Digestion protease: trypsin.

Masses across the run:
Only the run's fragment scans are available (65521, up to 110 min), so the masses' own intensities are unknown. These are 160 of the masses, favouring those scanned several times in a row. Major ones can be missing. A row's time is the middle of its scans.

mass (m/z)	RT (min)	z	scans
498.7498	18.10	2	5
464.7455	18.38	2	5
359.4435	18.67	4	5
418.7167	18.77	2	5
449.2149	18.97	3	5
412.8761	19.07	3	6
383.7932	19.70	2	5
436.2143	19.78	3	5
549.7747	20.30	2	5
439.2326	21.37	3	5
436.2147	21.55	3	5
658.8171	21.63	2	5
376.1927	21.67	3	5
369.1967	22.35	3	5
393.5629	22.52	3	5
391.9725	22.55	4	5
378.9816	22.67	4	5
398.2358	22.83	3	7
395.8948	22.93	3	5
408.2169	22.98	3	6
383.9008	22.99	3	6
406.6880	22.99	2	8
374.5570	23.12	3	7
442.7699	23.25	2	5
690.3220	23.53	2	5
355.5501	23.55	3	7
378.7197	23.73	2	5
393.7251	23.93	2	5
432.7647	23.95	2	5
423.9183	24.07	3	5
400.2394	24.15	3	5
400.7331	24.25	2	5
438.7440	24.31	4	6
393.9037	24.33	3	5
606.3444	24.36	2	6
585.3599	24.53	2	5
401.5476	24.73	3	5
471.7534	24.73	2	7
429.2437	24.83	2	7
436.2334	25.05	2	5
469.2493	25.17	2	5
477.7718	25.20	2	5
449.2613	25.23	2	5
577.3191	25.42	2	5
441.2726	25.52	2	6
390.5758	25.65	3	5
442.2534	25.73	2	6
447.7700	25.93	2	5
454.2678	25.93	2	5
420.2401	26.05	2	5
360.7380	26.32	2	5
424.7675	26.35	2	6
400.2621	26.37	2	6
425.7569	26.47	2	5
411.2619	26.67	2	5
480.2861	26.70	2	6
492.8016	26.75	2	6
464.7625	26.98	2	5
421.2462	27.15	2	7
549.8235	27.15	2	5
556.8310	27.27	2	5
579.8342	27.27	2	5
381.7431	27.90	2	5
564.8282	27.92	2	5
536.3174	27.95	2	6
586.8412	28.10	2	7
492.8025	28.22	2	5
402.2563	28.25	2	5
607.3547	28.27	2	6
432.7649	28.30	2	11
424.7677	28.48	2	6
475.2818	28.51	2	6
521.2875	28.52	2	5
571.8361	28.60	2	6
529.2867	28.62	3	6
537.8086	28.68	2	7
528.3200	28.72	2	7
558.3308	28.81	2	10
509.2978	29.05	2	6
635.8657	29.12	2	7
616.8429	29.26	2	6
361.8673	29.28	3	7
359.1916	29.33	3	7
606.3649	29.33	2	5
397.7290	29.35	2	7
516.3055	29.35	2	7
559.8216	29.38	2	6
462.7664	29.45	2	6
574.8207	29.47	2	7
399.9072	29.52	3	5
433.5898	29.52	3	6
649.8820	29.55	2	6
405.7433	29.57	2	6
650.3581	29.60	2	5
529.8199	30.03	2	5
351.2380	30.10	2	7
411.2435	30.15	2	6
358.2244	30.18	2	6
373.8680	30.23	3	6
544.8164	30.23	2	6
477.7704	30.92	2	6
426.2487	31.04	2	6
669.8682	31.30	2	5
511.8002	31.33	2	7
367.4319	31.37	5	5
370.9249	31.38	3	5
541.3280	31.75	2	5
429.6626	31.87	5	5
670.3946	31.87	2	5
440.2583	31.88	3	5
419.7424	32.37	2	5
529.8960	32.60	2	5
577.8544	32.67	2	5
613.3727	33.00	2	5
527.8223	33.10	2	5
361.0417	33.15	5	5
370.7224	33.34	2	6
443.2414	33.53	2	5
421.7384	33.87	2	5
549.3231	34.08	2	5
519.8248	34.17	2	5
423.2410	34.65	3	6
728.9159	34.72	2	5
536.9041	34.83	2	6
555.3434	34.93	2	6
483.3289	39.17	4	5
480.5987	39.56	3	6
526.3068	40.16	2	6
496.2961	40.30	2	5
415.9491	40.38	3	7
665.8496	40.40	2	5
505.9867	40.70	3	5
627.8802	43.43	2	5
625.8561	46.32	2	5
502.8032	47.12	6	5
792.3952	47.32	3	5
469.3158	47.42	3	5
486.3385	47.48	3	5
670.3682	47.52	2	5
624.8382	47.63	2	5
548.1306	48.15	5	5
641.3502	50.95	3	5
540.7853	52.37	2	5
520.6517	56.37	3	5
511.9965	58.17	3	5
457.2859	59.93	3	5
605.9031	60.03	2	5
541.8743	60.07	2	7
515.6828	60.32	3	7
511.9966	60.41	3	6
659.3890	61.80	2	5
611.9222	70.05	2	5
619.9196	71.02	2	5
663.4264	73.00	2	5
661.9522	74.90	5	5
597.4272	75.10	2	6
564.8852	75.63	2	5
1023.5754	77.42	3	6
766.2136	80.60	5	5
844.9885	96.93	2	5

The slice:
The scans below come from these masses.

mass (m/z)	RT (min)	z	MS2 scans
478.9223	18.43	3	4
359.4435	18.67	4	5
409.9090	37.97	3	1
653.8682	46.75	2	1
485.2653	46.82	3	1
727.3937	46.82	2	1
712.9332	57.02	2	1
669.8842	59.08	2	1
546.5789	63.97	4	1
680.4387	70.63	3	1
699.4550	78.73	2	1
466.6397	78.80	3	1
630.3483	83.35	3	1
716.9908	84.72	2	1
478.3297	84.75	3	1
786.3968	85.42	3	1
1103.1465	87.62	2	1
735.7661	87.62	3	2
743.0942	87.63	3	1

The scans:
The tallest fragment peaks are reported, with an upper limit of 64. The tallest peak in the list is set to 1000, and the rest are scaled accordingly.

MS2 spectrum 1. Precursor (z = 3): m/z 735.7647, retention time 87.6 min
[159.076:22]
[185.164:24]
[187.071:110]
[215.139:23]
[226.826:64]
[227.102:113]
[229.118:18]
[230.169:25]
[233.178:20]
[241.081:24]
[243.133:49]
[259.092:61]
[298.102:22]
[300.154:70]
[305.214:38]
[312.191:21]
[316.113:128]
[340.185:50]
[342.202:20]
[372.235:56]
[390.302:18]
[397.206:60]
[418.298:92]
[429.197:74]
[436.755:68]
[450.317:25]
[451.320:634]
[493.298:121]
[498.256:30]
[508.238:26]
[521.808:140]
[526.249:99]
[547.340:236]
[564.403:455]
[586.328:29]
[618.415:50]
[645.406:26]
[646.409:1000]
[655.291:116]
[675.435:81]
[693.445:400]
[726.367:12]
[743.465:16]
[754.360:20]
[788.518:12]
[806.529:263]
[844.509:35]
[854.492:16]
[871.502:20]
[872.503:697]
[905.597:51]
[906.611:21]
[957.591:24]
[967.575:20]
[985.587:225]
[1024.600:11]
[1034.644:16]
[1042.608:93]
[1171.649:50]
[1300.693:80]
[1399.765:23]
Sequence: (tmtpro)-IEVPEIGEEVIEIK(tmtpro), probability 99%
Ion assignments:
451.320,y1
564.403,y2
693.445,y3
806.529,y4
905.597,y5
1034.644,y6
418.298,b1
547.340,b2
646.409,b3
743.465,b4
872.503,b5
985.587,b6
1042.608,b7
1171.649,b8
1300.693,b9
1399.765,b10
675.435,y3-H2O
788.518,y4-H2O
854.492,b5-H2O
967.575,b6-H2O
1024.600,b7-H2O
390.302,a1
618.415,a3
844.509,a5
957.591,a6
159.076,internal GE-CO
187.071,internal GE
215.139,internal EI-CO
227.102,internal PE
229.118,internal EV
241.081,internal EE-H2O
243.133,internal EI
259.092,internal EE
298.102,internal GEE-H2O
300.154,internal EIG
316.113,internal GEE
340.185,internal PEI
342.202,internal EVI
397.206,internal PEIG
429.197,internal EIGE
526.249,internal PEIGE
655.291,internal PEIGEE
305.214,whole tag

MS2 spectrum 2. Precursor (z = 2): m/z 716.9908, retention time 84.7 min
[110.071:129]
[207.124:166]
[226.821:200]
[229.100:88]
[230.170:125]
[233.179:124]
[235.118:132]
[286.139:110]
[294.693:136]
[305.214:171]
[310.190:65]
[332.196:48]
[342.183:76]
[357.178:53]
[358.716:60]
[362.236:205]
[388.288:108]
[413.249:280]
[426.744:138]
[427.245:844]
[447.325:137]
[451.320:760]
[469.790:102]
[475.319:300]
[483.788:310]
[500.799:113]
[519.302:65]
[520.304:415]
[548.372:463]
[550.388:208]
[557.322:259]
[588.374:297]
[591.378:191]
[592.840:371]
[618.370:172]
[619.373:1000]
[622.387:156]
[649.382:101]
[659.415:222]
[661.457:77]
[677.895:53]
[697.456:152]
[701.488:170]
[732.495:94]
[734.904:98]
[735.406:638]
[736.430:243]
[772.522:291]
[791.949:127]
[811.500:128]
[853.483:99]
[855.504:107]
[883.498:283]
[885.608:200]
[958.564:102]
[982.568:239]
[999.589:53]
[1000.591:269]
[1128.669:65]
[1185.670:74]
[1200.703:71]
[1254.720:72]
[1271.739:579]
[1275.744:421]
Sequence: (tmtpro)-GLLIALPK(tmtpro), probability 99%
Ion assignments:
451.320,y1
548.372,y2
661.457,y3
732.495,y4
362.236,b1
475.319,b2
701.488,b4
772.522,b5
885.608,b6
447.325,a2
305.214,whole tag
Likely co-fragmented peptide: (tmtpro)-GLFNFVK(tmtpro)/2 at m/z 716.94, with y2 550.388, b3 622.387, y3 697.456, b4 736.430, y4 811.500, b5 883.498, y5 958.564, b6 982.568

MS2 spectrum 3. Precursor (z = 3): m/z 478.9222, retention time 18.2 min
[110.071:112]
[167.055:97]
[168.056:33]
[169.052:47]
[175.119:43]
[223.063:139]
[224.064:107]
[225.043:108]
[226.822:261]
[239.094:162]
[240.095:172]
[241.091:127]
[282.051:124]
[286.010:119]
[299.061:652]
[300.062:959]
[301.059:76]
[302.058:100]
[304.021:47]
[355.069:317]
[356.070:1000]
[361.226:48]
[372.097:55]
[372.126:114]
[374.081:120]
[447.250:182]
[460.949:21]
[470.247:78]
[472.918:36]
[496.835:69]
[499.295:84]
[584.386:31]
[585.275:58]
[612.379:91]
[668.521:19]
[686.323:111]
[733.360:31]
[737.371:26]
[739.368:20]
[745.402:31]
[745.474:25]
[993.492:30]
Sequence: (tmtpro)-HGLHTDASHR, probability 90%
Ion assignments:
175.119,y1
470.247,y4
585.275,y5
686.323,y6
993.492,y9
499.295,b2
612.379,b3
584.386,a3
472.918,p-H2O^3
110.071,imm. H

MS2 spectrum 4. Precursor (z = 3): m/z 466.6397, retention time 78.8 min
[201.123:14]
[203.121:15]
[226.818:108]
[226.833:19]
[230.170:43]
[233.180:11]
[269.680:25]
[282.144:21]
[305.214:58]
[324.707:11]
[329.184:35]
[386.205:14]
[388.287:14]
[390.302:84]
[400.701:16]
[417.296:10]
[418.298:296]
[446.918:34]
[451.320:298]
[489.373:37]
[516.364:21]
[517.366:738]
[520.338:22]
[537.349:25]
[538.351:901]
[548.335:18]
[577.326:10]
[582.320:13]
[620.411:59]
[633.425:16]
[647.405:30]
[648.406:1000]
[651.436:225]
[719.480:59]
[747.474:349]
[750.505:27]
Sequence: (tmtpro)-LVMVISK(tmtpro), probability 99%
Ion assignments:
451.320,y1
538.351,y2
269.680,y2^2
651.436,y3
750.505,y4
418.298,b1
517.366,b2
648.406,b3
747.474,b4
520.338,y2-H2O
633.425,y3-H2O
390.302,a1
489.373,a2
620.411,a3
719.480,a4
201.123,internal IS
305.214,whole tag

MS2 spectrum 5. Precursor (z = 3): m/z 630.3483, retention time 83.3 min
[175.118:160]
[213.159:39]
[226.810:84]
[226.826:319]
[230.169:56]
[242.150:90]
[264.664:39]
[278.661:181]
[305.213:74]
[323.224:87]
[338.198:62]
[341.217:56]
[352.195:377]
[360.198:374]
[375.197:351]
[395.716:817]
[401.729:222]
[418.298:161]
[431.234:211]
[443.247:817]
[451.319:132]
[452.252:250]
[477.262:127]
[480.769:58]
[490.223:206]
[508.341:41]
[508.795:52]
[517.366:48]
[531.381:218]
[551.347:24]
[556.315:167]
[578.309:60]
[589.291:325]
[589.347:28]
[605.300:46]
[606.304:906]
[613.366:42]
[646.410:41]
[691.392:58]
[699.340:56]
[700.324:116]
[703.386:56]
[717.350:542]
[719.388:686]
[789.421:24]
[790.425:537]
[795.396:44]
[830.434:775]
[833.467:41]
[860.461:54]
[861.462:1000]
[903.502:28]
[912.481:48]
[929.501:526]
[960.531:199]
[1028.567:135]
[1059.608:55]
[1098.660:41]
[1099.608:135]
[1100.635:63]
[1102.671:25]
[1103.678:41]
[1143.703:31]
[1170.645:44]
Sequence: (tmtpro)-GDEIAAVVLQVDAER, probability 99%
Ion assignments:
175.118,y1
375.197,y3
490.223,y4
589.291,y5
717.350,y6
830.434,y7
929.501,y8
1028.567,y9
1099.608,y10
1170.645,y11
477.262,b2
606.304,b3
719.388,b4
790.425,b5
861.462,b6
960.531,b7
699.340,y6-H2O
700.324,y6-NH3
912.481,y8-NH3
578.309,a3
691.392,a4
833.467,a6
213.159,internal VL
242.150,internal LQ
341.217,internal VLQ
305.213,whole tag

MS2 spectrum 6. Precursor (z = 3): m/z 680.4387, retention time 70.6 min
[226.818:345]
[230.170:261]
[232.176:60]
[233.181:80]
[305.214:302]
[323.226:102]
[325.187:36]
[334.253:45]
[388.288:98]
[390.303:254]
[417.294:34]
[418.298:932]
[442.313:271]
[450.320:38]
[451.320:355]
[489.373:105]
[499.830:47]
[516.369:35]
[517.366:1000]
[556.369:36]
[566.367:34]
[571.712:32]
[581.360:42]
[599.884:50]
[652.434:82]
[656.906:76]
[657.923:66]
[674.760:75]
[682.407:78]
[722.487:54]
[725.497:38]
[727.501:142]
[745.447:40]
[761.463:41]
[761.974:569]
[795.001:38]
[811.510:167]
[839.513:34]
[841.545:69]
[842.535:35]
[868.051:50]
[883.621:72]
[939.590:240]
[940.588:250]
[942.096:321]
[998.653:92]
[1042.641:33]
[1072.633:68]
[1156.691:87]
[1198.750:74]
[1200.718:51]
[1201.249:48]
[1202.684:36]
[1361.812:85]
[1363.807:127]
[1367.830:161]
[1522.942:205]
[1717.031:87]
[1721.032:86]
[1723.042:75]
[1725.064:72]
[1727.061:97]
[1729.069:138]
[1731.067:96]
Sequence: (tmtpro)-LVPLNSIDK(tmtpro)K(tmtpro), probability 99%
Ion assignments:
451.320,y1
883.621,y2
442.313,y2^2
998.653,y3
499.830,y3^2
556.369,y4^2
599.884,y5^2
656.906,y6^2
1522.942,y8
761.974,y8^2
811.510,y9^2
418.298,b1
517.366,b2
727.501,b4
841.545,b5
1156.691,b8
795.001,b9^2
390.303,a1
489.373,a2
674.760,p-NH3^3
325.187,internal PLN
305.214,whole tag

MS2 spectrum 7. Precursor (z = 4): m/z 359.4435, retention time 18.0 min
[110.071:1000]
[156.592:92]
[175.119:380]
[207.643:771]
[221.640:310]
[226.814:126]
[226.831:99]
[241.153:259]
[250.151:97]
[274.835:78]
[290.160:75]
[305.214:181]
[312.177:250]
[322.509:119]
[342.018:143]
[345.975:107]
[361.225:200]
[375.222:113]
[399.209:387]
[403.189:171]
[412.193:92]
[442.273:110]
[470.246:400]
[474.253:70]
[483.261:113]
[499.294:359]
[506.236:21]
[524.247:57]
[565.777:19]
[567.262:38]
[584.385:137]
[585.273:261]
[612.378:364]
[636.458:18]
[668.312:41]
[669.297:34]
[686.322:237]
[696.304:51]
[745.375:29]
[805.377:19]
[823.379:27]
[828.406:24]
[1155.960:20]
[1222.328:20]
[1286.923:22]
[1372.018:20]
Same neutral mass as scan 3, at another charge and at about the same time. Shared peaks include scan 3's b2, b3, y1, y4, y5 and y6.
Sequence: (tmtpro)-HGLHTDASHR, probability 99%
Ion assignments:
175.119,y1
312.177,y2
156.592,y2^2
399.209,y3
470.246,y4
585.273,y5
686.322,y6
823.379,y7
412.193,y7^2
442.273,b1
221.640,b1^2
499.294,b2
250.151,b2^2
612.378,b3
375.222,b4^2
483.261,b6^2
322.509,b6^3
567.262,y5-H2O
668.312,y6-H2O
669.297,y6-NH3
403.189,y7-H2O^2
474.253,b6-H2O^2
584.385,a3
110.071,imm. H
305.214,whole tag

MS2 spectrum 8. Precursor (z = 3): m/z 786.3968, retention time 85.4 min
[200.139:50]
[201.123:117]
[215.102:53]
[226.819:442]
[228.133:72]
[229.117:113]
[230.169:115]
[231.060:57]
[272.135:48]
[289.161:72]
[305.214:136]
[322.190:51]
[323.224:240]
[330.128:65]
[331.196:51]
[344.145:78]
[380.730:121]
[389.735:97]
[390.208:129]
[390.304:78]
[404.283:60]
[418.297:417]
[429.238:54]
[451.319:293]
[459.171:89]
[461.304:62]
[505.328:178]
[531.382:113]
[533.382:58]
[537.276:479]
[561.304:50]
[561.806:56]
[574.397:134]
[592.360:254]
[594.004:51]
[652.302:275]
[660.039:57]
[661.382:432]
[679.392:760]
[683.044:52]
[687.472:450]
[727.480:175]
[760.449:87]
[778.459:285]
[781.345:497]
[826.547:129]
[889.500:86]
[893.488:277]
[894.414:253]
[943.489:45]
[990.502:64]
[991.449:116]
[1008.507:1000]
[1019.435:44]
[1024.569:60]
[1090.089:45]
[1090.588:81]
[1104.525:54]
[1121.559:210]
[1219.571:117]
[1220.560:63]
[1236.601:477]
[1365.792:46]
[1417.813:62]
Sequence: (tmtpro)-LSSSVDDIDLNLEDFTNR, probability 99%
Ion assignments:
289.161,y2
390.208,y3
537.276,y4
652.302,y5
781.345,y6
1121.559,y9
418.297,b1
505.328,b2
592.360,b3
679.392,b4
778.459,b5
893.488,b6
1008.507,b7
272.135,y2-NH3
991.449,y8-NH3
1104.525,y9-NH3
661.382,b4-H2O
760.449,b5-H2O
990.502,b7-H2O
390.304,a1
200.139,internal LN-CO
201.123,internal DI-CO
215.102,internal VD
228.133,internal LN
229.117,internal DI
231.060,internal DD
330.128,internal VDD
344.145,internal DDI
459.171,internal DDID
305.214,whole tag

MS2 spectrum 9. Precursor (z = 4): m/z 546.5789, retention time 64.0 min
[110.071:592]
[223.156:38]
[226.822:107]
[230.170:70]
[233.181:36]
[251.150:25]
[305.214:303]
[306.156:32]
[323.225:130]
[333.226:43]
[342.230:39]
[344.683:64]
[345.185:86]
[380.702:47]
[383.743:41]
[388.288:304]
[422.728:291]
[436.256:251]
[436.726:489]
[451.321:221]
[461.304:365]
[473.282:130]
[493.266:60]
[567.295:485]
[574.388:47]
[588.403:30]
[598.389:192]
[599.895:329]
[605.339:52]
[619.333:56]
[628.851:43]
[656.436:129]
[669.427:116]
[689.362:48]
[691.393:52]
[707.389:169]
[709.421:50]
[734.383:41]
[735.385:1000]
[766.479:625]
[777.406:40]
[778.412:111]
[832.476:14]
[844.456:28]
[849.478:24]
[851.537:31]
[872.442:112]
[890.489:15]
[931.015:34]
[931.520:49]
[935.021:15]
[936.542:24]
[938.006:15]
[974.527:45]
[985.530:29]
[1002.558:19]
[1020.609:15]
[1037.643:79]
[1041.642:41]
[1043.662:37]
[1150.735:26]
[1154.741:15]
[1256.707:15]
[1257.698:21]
Sequence: (tmtpro)-MMPAHIK(tmtpro)PAFK(tmtpro), probability 99%
Ion assignments:
451.321,y1
598.389,y2
669.427,y3
766.479,y4
383.743,y4^2
599.895,y5^2
656.436,y6^2
436.256,b1
567.295,b2
735.385,b4
872.442,b5
436.726,b5^2
985.530,b6
493.266,b6^2
709.421,b7^2
473.282,b7^3
707.389,a4
223.156,internal HI-CO
251.150,internal HI
306.156,internal PAH
851.537,internal PAHIK(tmtpro)
110.071,imm. H
305.214,whole tag

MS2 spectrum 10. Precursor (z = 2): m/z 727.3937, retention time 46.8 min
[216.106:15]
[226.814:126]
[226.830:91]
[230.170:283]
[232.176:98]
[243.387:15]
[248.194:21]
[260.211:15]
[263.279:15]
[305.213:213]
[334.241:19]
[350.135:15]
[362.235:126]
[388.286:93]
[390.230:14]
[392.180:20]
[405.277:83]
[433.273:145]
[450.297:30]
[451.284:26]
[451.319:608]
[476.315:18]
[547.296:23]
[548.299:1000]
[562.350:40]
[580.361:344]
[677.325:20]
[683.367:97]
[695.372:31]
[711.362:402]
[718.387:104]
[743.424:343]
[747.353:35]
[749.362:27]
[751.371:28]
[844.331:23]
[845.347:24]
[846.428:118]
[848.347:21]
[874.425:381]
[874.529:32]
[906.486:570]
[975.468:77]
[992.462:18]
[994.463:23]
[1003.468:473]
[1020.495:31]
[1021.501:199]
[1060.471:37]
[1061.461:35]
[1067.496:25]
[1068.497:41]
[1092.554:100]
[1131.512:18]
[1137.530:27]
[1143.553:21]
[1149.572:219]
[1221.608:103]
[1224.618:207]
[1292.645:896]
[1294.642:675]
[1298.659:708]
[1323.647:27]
Sequence: (tmtpro)-GADYYEK(tmtpro), probability 99%
Ion assignments:
451.319,y1
580.361,y2
743.424,y3
906.486,y4
1092.554,y6
362.235,b1
433.273,b2
548.299,b3
711.362,b4
874.425,b5
1003.468,b6
562.350,y2-H2O
334.241,a1
405.277,a2
683.367,a4
846.428,a5
975.468,a6
718.387,p-H2O^2
350.135,internal ADY
305.213,whole tag

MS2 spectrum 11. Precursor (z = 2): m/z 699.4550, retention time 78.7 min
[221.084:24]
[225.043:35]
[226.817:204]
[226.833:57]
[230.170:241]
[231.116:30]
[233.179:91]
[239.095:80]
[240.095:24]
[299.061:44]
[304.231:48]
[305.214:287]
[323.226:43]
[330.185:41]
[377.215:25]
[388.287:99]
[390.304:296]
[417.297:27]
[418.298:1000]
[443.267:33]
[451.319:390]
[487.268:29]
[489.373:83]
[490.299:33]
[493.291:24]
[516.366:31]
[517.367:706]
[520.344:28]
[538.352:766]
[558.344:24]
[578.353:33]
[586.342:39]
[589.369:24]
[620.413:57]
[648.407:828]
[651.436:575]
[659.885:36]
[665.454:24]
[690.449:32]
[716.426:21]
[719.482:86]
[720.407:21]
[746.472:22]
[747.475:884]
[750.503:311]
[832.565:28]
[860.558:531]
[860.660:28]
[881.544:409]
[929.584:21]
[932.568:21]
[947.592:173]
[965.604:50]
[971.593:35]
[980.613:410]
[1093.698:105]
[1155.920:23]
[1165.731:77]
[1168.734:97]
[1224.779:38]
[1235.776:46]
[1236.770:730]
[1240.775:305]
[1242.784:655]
Same neutral mass as scan 4, in a different charge state and at about the same time. Recurring here: scan 4's b1, b2, b3, b4, y1, y2, y3 and y4.
Sequence: (tmtpro)-LVMVISK(tmtpro), probability 99%
Ion assignments:
451.319,y1
538.352,y2
651.436,y3
750.503,y4
881.544,y5
980.613,y6
418.298,b1
517.367,b2
648.407,b3
747.475,b4
860.558,b5
947.592,b6
520.344,y2-H2O
929.584,b6-H2O
390.304,a1
489.373,a2
620.413,a3
719.482,a4
832.565,a5
690.449,p-H2O^2
231.116,internal VM
330.185,internal VMV
443.267,internal VMVI
305.214,whole tag

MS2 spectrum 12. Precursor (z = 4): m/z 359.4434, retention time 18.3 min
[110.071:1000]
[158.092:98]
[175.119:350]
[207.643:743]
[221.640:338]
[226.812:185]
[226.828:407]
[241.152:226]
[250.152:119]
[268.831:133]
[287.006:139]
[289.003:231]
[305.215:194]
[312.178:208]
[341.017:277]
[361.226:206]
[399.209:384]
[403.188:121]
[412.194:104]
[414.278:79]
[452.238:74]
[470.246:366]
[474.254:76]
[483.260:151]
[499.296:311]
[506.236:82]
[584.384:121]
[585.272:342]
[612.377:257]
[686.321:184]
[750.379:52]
The same neutral mass as scan 3, at another charge and at about the same time. Shared peaks include scan 3's b2, b3, y1, y4, y5 and y6.
Sequence: (tmtpro)-HGLHTDASHR, probability 99%
Ion assignments:
175.119,y1
312.178,y2
399.209,y3
470.246,y4
585.272,y5
686.321,y6
412.194,y7^2
221.640,b1^2
499.296,b2
250.152,b2^2
612.377,b3
483.260,b6^2
158.092,y1-NH3
452.238,y4-H2O
403.188,y7-H2O^2
474.254,b6-H2O^2
414.278,a1
584.384,a3
110.071,imm. H
305.215,whole tag

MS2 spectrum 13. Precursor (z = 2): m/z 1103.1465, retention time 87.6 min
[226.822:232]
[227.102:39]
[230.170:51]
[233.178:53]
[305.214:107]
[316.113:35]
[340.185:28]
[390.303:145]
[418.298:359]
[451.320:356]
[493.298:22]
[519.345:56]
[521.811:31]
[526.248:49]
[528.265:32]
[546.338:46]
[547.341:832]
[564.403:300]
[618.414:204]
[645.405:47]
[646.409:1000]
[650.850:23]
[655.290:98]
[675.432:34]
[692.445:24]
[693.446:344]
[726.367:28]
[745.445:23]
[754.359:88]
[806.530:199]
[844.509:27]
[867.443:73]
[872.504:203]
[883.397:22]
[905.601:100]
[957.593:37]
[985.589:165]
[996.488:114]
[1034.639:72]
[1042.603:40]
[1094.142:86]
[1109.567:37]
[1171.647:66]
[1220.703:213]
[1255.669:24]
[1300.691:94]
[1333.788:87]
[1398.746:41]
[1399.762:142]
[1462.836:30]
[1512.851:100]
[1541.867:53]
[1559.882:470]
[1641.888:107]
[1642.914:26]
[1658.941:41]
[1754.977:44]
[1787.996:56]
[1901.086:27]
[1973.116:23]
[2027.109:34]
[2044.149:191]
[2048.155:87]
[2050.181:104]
The same neutral mass as scan 1, in a different charge state and at about the same time. Recurring here: scan 1's b9, b10, y1, y2, y3, y4, y5 and y6.
Sequence: (tmtpro)-IEVPEIGEEVIEIK(tmtpro), probability 99%
Ion assignments:
451.320,y1
564.403,y2
693.446,y3
806.530,y4
905.601,y5
1034.639,y6
1220.703,y8
1333.788,y9
1462.836,y10
1559.882,y11
1658.941,y12
1787.996,y13
418.298,b1
547.341,b2
646.409,b3
872.504,b5
985.589,b6
1042.603,b7
1171.647,b8
1300.691,b9
1399.762,b10
1512.851,b11
1641.888,b12
1754.977,b13
675.432,y3-H2O
1541.867,y11-H2O
390.303,a1
519.345,a2
618.414,a3
844.509,a5
957.593,a6
1094.142,p-H2O^2
227.102,internal PE
316.113,internal GEE
340.185,internal PEI
526.248,internal PEIGE
655.290,internal PEIGEE
305.214,whole tag

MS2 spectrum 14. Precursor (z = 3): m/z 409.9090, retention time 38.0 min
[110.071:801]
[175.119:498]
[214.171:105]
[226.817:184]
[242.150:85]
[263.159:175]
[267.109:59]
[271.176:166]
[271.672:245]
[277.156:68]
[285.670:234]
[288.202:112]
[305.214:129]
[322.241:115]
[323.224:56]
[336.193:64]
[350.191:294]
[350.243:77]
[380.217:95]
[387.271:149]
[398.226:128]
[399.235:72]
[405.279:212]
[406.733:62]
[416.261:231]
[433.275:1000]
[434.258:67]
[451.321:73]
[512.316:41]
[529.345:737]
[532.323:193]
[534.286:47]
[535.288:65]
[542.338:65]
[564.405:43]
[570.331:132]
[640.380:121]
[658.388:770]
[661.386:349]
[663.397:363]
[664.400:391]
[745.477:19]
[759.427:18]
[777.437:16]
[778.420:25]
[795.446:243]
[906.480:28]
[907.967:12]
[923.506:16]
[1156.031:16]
Sequence: (tmtpro)-QHELQLR, probability 99%
Ion assignments:
175.119,y1
288.202,y2
416.261,y3
529.345,y4
658.388,y5
795.446,y6
398.226,y6^2
433.275,b1
570.331,b2
285.670,b2^2
350.191,b3^2
406.733,b4^2
271.176,y2-NH3
399.235,y3-NH3
512.316,y4-NH3
640.380,y5-H2O
777.437,y6-H2O
778.420,y6-NH3
277.156,b2-NH3^2
405.279,a1
542.338,a2
242.150,internal LQ
267.109,internal HE
110.071,imm. H
305.214,whole tag

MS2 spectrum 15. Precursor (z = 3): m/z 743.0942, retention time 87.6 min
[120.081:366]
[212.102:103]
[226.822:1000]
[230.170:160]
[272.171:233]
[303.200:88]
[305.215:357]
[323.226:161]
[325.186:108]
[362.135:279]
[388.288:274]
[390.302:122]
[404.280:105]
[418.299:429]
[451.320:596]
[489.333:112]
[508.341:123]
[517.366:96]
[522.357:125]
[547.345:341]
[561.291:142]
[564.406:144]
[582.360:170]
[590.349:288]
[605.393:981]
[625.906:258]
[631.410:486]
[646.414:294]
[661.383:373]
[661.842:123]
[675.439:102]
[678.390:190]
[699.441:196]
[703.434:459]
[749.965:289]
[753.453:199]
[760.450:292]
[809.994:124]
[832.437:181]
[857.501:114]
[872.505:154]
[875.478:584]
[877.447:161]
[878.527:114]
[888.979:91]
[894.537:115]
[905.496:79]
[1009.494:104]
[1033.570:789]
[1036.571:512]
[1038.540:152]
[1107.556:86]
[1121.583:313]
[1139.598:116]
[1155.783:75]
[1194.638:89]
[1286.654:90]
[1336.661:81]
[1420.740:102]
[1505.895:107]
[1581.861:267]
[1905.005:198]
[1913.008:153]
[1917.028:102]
Sequence: (tmtpro)-IEVPEIGEEVIEIK(tmtpro) with a sodium ion in place of a proton (+21.982 Da); the site is not settled, probability 40%
Ion assignments:
451.320,y1
564.406,y2
678.390,y9^2
1581.861,y11
905.496,y13^2
418.299,b1
547.345,b2
646.414,b3
872.505,b5
675.439,y3-H2O
390.302,a1
305.215,whole tag

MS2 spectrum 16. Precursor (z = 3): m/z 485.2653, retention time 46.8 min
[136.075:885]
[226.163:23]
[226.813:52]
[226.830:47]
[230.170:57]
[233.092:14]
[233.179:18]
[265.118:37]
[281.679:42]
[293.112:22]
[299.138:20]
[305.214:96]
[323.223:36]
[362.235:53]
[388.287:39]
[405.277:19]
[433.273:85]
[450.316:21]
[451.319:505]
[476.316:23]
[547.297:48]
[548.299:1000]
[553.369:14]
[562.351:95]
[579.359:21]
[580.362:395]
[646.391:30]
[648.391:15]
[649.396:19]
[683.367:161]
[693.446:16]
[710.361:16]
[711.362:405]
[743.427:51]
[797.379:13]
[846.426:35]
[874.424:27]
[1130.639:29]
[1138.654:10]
The same neutral mass as scan 10, in a different charge state and at about the same time. Recurring here: scan 10's b1, b2, b3, b4, b5, y1, y2 and y3.
Sequence: (tmtpro)-GADYYEK(tmtpro), probability 99%
Ion assignments:
451.319,y1
226.163,y1^2
580.362,y2
743.427,y3
362.235,b1
433.273,b2
548.299,b3
711.362,b4
874.424,b5
562.351,y2-H2O
281.679,y2-H2O^2
405.277,a2
683.367,a4
846.426,a5
265.118,internal YE-CO
293.112,internal YE
136.075,imm. Y
305.214,whole tag

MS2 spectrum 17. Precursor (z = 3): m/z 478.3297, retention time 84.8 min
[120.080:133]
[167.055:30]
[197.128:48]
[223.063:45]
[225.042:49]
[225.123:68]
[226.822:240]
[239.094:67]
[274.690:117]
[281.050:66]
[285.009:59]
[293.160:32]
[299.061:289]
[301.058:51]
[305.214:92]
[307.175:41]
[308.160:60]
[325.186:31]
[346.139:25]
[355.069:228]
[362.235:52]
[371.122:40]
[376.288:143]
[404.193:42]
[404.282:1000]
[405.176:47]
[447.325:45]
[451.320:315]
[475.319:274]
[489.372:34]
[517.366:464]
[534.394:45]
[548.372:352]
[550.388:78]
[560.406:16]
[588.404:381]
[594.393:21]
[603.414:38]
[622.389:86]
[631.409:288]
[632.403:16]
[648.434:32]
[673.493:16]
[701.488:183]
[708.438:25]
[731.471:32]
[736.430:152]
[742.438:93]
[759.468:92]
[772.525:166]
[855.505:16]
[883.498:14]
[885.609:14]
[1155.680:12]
The same neutral mass as scan 2, in a different charge state and at about the same time. The peaks in common include scan 2's b1, b2, b4, b5, b6, y1 and y2.
Sequence: (tmtpro)-GLLIALPK(tmtpro), probability 99%
Ion assignments:
451.320,y1
548.372,y2
274.690,y2^2
362.235,b1
475.319,b2
588.404,b3
701.488,b4
772.525,b5
885.609,b6
447.325,a2
560.406,a3
673.493,a4
305.214,whole tag

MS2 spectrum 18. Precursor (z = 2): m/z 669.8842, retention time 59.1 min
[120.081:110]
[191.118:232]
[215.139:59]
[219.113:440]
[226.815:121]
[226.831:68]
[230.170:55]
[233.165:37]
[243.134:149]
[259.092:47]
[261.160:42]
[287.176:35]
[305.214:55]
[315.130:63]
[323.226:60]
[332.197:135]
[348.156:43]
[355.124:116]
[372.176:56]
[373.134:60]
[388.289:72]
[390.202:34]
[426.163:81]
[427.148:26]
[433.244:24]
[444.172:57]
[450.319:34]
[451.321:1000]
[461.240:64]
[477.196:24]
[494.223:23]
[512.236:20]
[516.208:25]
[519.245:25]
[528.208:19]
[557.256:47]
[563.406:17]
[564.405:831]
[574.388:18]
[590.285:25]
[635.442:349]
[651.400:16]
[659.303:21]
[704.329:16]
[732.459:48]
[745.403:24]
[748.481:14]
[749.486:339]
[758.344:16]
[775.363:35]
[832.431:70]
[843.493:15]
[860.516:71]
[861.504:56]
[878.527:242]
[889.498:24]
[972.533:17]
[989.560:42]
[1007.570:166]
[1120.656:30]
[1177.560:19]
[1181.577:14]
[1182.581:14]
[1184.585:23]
Sequence: AFIEENALK(tmtpro), probability 99%
Ion assignments:
451.321,y1
564.405,y2
635.442,y3
749.486,y4
878.527,y5
1007.570,y6
1120.656,y7
219.113,b2
332.197,b3
461.240,b4
590.285,b5
704.329,b6
775.363,b7
732.459,y4-NH3
860.516,y5-H2O
861.504,y5-NH3
989.560,y6-H2O
758.344,b7-NH3
191.118,a2
433.244,a4
215.139,internal IE-CO
233.165,internal FI-CO
243.134,internal IE
259.092,internal EE
261.160,internal FI
315.130,internal ENA
355.124,internal EEN-H2O
372.176,internal IEE
373.134,internal EEN
390.202,internal FIE
444.172,internal EENA
519.245,internal FIEE
120.081,imm. F
305.214,whole tag

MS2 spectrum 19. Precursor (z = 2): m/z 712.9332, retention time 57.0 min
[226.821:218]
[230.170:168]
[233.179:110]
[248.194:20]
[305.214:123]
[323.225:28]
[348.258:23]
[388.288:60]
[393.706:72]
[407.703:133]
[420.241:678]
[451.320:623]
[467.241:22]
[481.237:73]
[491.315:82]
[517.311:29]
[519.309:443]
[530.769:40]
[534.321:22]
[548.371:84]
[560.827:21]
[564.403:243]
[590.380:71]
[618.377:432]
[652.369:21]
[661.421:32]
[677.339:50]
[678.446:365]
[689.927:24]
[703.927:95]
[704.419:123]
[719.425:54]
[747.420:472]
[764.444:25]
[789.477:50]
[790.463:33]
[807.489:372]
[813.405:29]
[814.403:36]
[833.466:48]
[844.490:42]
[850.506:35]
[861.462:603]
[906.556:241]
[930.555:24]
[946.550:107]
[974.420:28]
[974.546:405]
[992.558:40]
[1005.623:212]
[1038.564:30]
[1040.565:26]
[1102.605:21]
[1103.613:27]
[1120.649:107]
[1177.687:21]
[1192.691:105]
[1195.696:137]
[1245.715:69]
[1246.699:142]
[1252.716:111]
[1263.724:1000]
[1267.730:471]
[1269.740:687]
Sequence: (tmtpro)-DVVENIK(tmtpro), probability 99%
Ion assignments:
451.320,y1
564.403,y2
678.446,y3
807.489,y4
906.556,y5
1005.623,y6
420.241,b1
519.309,b2
618.377,b3
747.420,b4
861.462,b5
974.546,b6
661.421,y3-NH3
789.477,y4-H2O
790.463,y4-NH3
491.315,a2
590.380,a3
719.425,a4
833.466,a5
946.550,a6
703.927,p-H2O^2
704.419,p-NH3^2
305.214,whole tag

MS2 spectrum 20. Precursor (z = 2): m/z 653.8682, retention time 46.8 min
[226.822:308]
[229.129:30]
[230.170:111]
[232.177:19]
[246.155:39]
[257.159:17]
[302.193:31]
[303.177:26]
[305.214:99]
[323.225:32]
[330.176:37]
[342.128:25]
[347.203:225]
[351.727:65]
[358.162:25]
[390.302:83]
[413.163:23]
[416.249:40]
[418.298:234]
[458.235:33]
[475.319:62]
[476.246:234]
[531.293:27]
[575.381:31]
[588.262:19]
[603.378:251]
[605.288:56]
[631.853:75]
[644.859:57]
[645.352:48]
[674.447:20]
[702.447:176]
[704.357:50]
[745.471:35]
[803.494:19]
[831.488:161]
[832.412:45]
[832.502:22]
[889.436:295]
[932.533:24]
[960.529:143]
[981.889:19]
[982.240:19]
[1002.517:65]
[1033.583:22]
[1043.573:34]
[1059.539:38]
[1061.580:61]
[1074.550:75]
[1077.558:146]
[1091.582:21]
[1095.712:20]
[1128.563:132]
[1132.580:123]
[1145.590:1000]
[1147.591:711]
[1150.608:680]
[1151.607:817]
Sequence: (tmtpro)-LGQVEETAR, probability 99%
Ion assignments:
246.155,y2
347.203,y3
476.246,y4
605.288,y5
704.357,y6
832.412,y7
889.436,y8
418.298,b1
475.319,b2
603.378,b3
702.447,b4
831.488,b5
960.529,b6
1061.580,b7
229.129,y2-NH3
330.176,y3-NH3
458.235,y4-H2O
588.262,y5-NH3
1043.573,b7-H2O
390.302,a1
575.381,a3
674.447,a4
803.494,a5
932.533,a6
1033.583,a7
644.859,p-H2O^2
645.352,p-NH3^2
358.162,internal VEE
305.214,whole tag

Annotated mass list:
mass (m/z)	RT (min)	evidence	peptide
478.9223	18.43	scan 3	(tmtpro)-HGLHTDASHR
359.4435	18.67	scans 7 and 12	(tmtpro)-HGLHTDASHR
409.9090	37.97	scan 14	(tmtpro)-QHELQLR
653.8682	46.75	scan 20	(tmtpro)-LGQVEETAR
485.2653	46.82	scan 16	(tmtpro)-GADYYEK(tmtpro)
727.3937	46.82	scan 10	(tmtpro)-GADYYEK(tmtpro)
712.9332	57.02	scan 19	(tmtpro)-DVVENIK(tmtpro)
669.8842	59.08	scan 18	AFIEENALK(tmtpro)
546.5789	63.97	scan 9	(tmtpro)-MMPAHIK(tmtpro)PAFK(tmtpro)
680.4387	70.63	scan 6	(tmtpro)-LVPLNSIDK(tmtpro)K(tmtpro)
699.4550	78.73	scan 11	(tmtpro)-LVMVISK(tmtpro)
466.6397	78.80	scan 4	(tmtpro)-LVMVISK(tmtpro)
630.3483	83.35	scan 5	(tmtpro)-GDEIAAVVLQVDAER
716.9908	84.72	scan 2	(tmtpro)-GLLIALPK(tmtpro)
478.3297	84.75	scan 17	(tmtpro)-GLLIALPK(tmtpro)
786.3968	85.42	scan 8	(tmtpro)-LSSSVDDIDLNLEDFTNR
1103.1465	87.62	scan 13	(tmtpro)-IEVPEIGEEVIEIK(tmtpro)
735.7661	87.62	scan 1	(tmtpro)-IEVPEIGEEVIEIK(tmtpro)
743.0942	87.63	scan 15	(tmtpro)-IEVPEIGEEVIEIK(tmtpro), carrying a sodium ion in place of a proton (+21.982 Da) at an undetermined site (only a guess)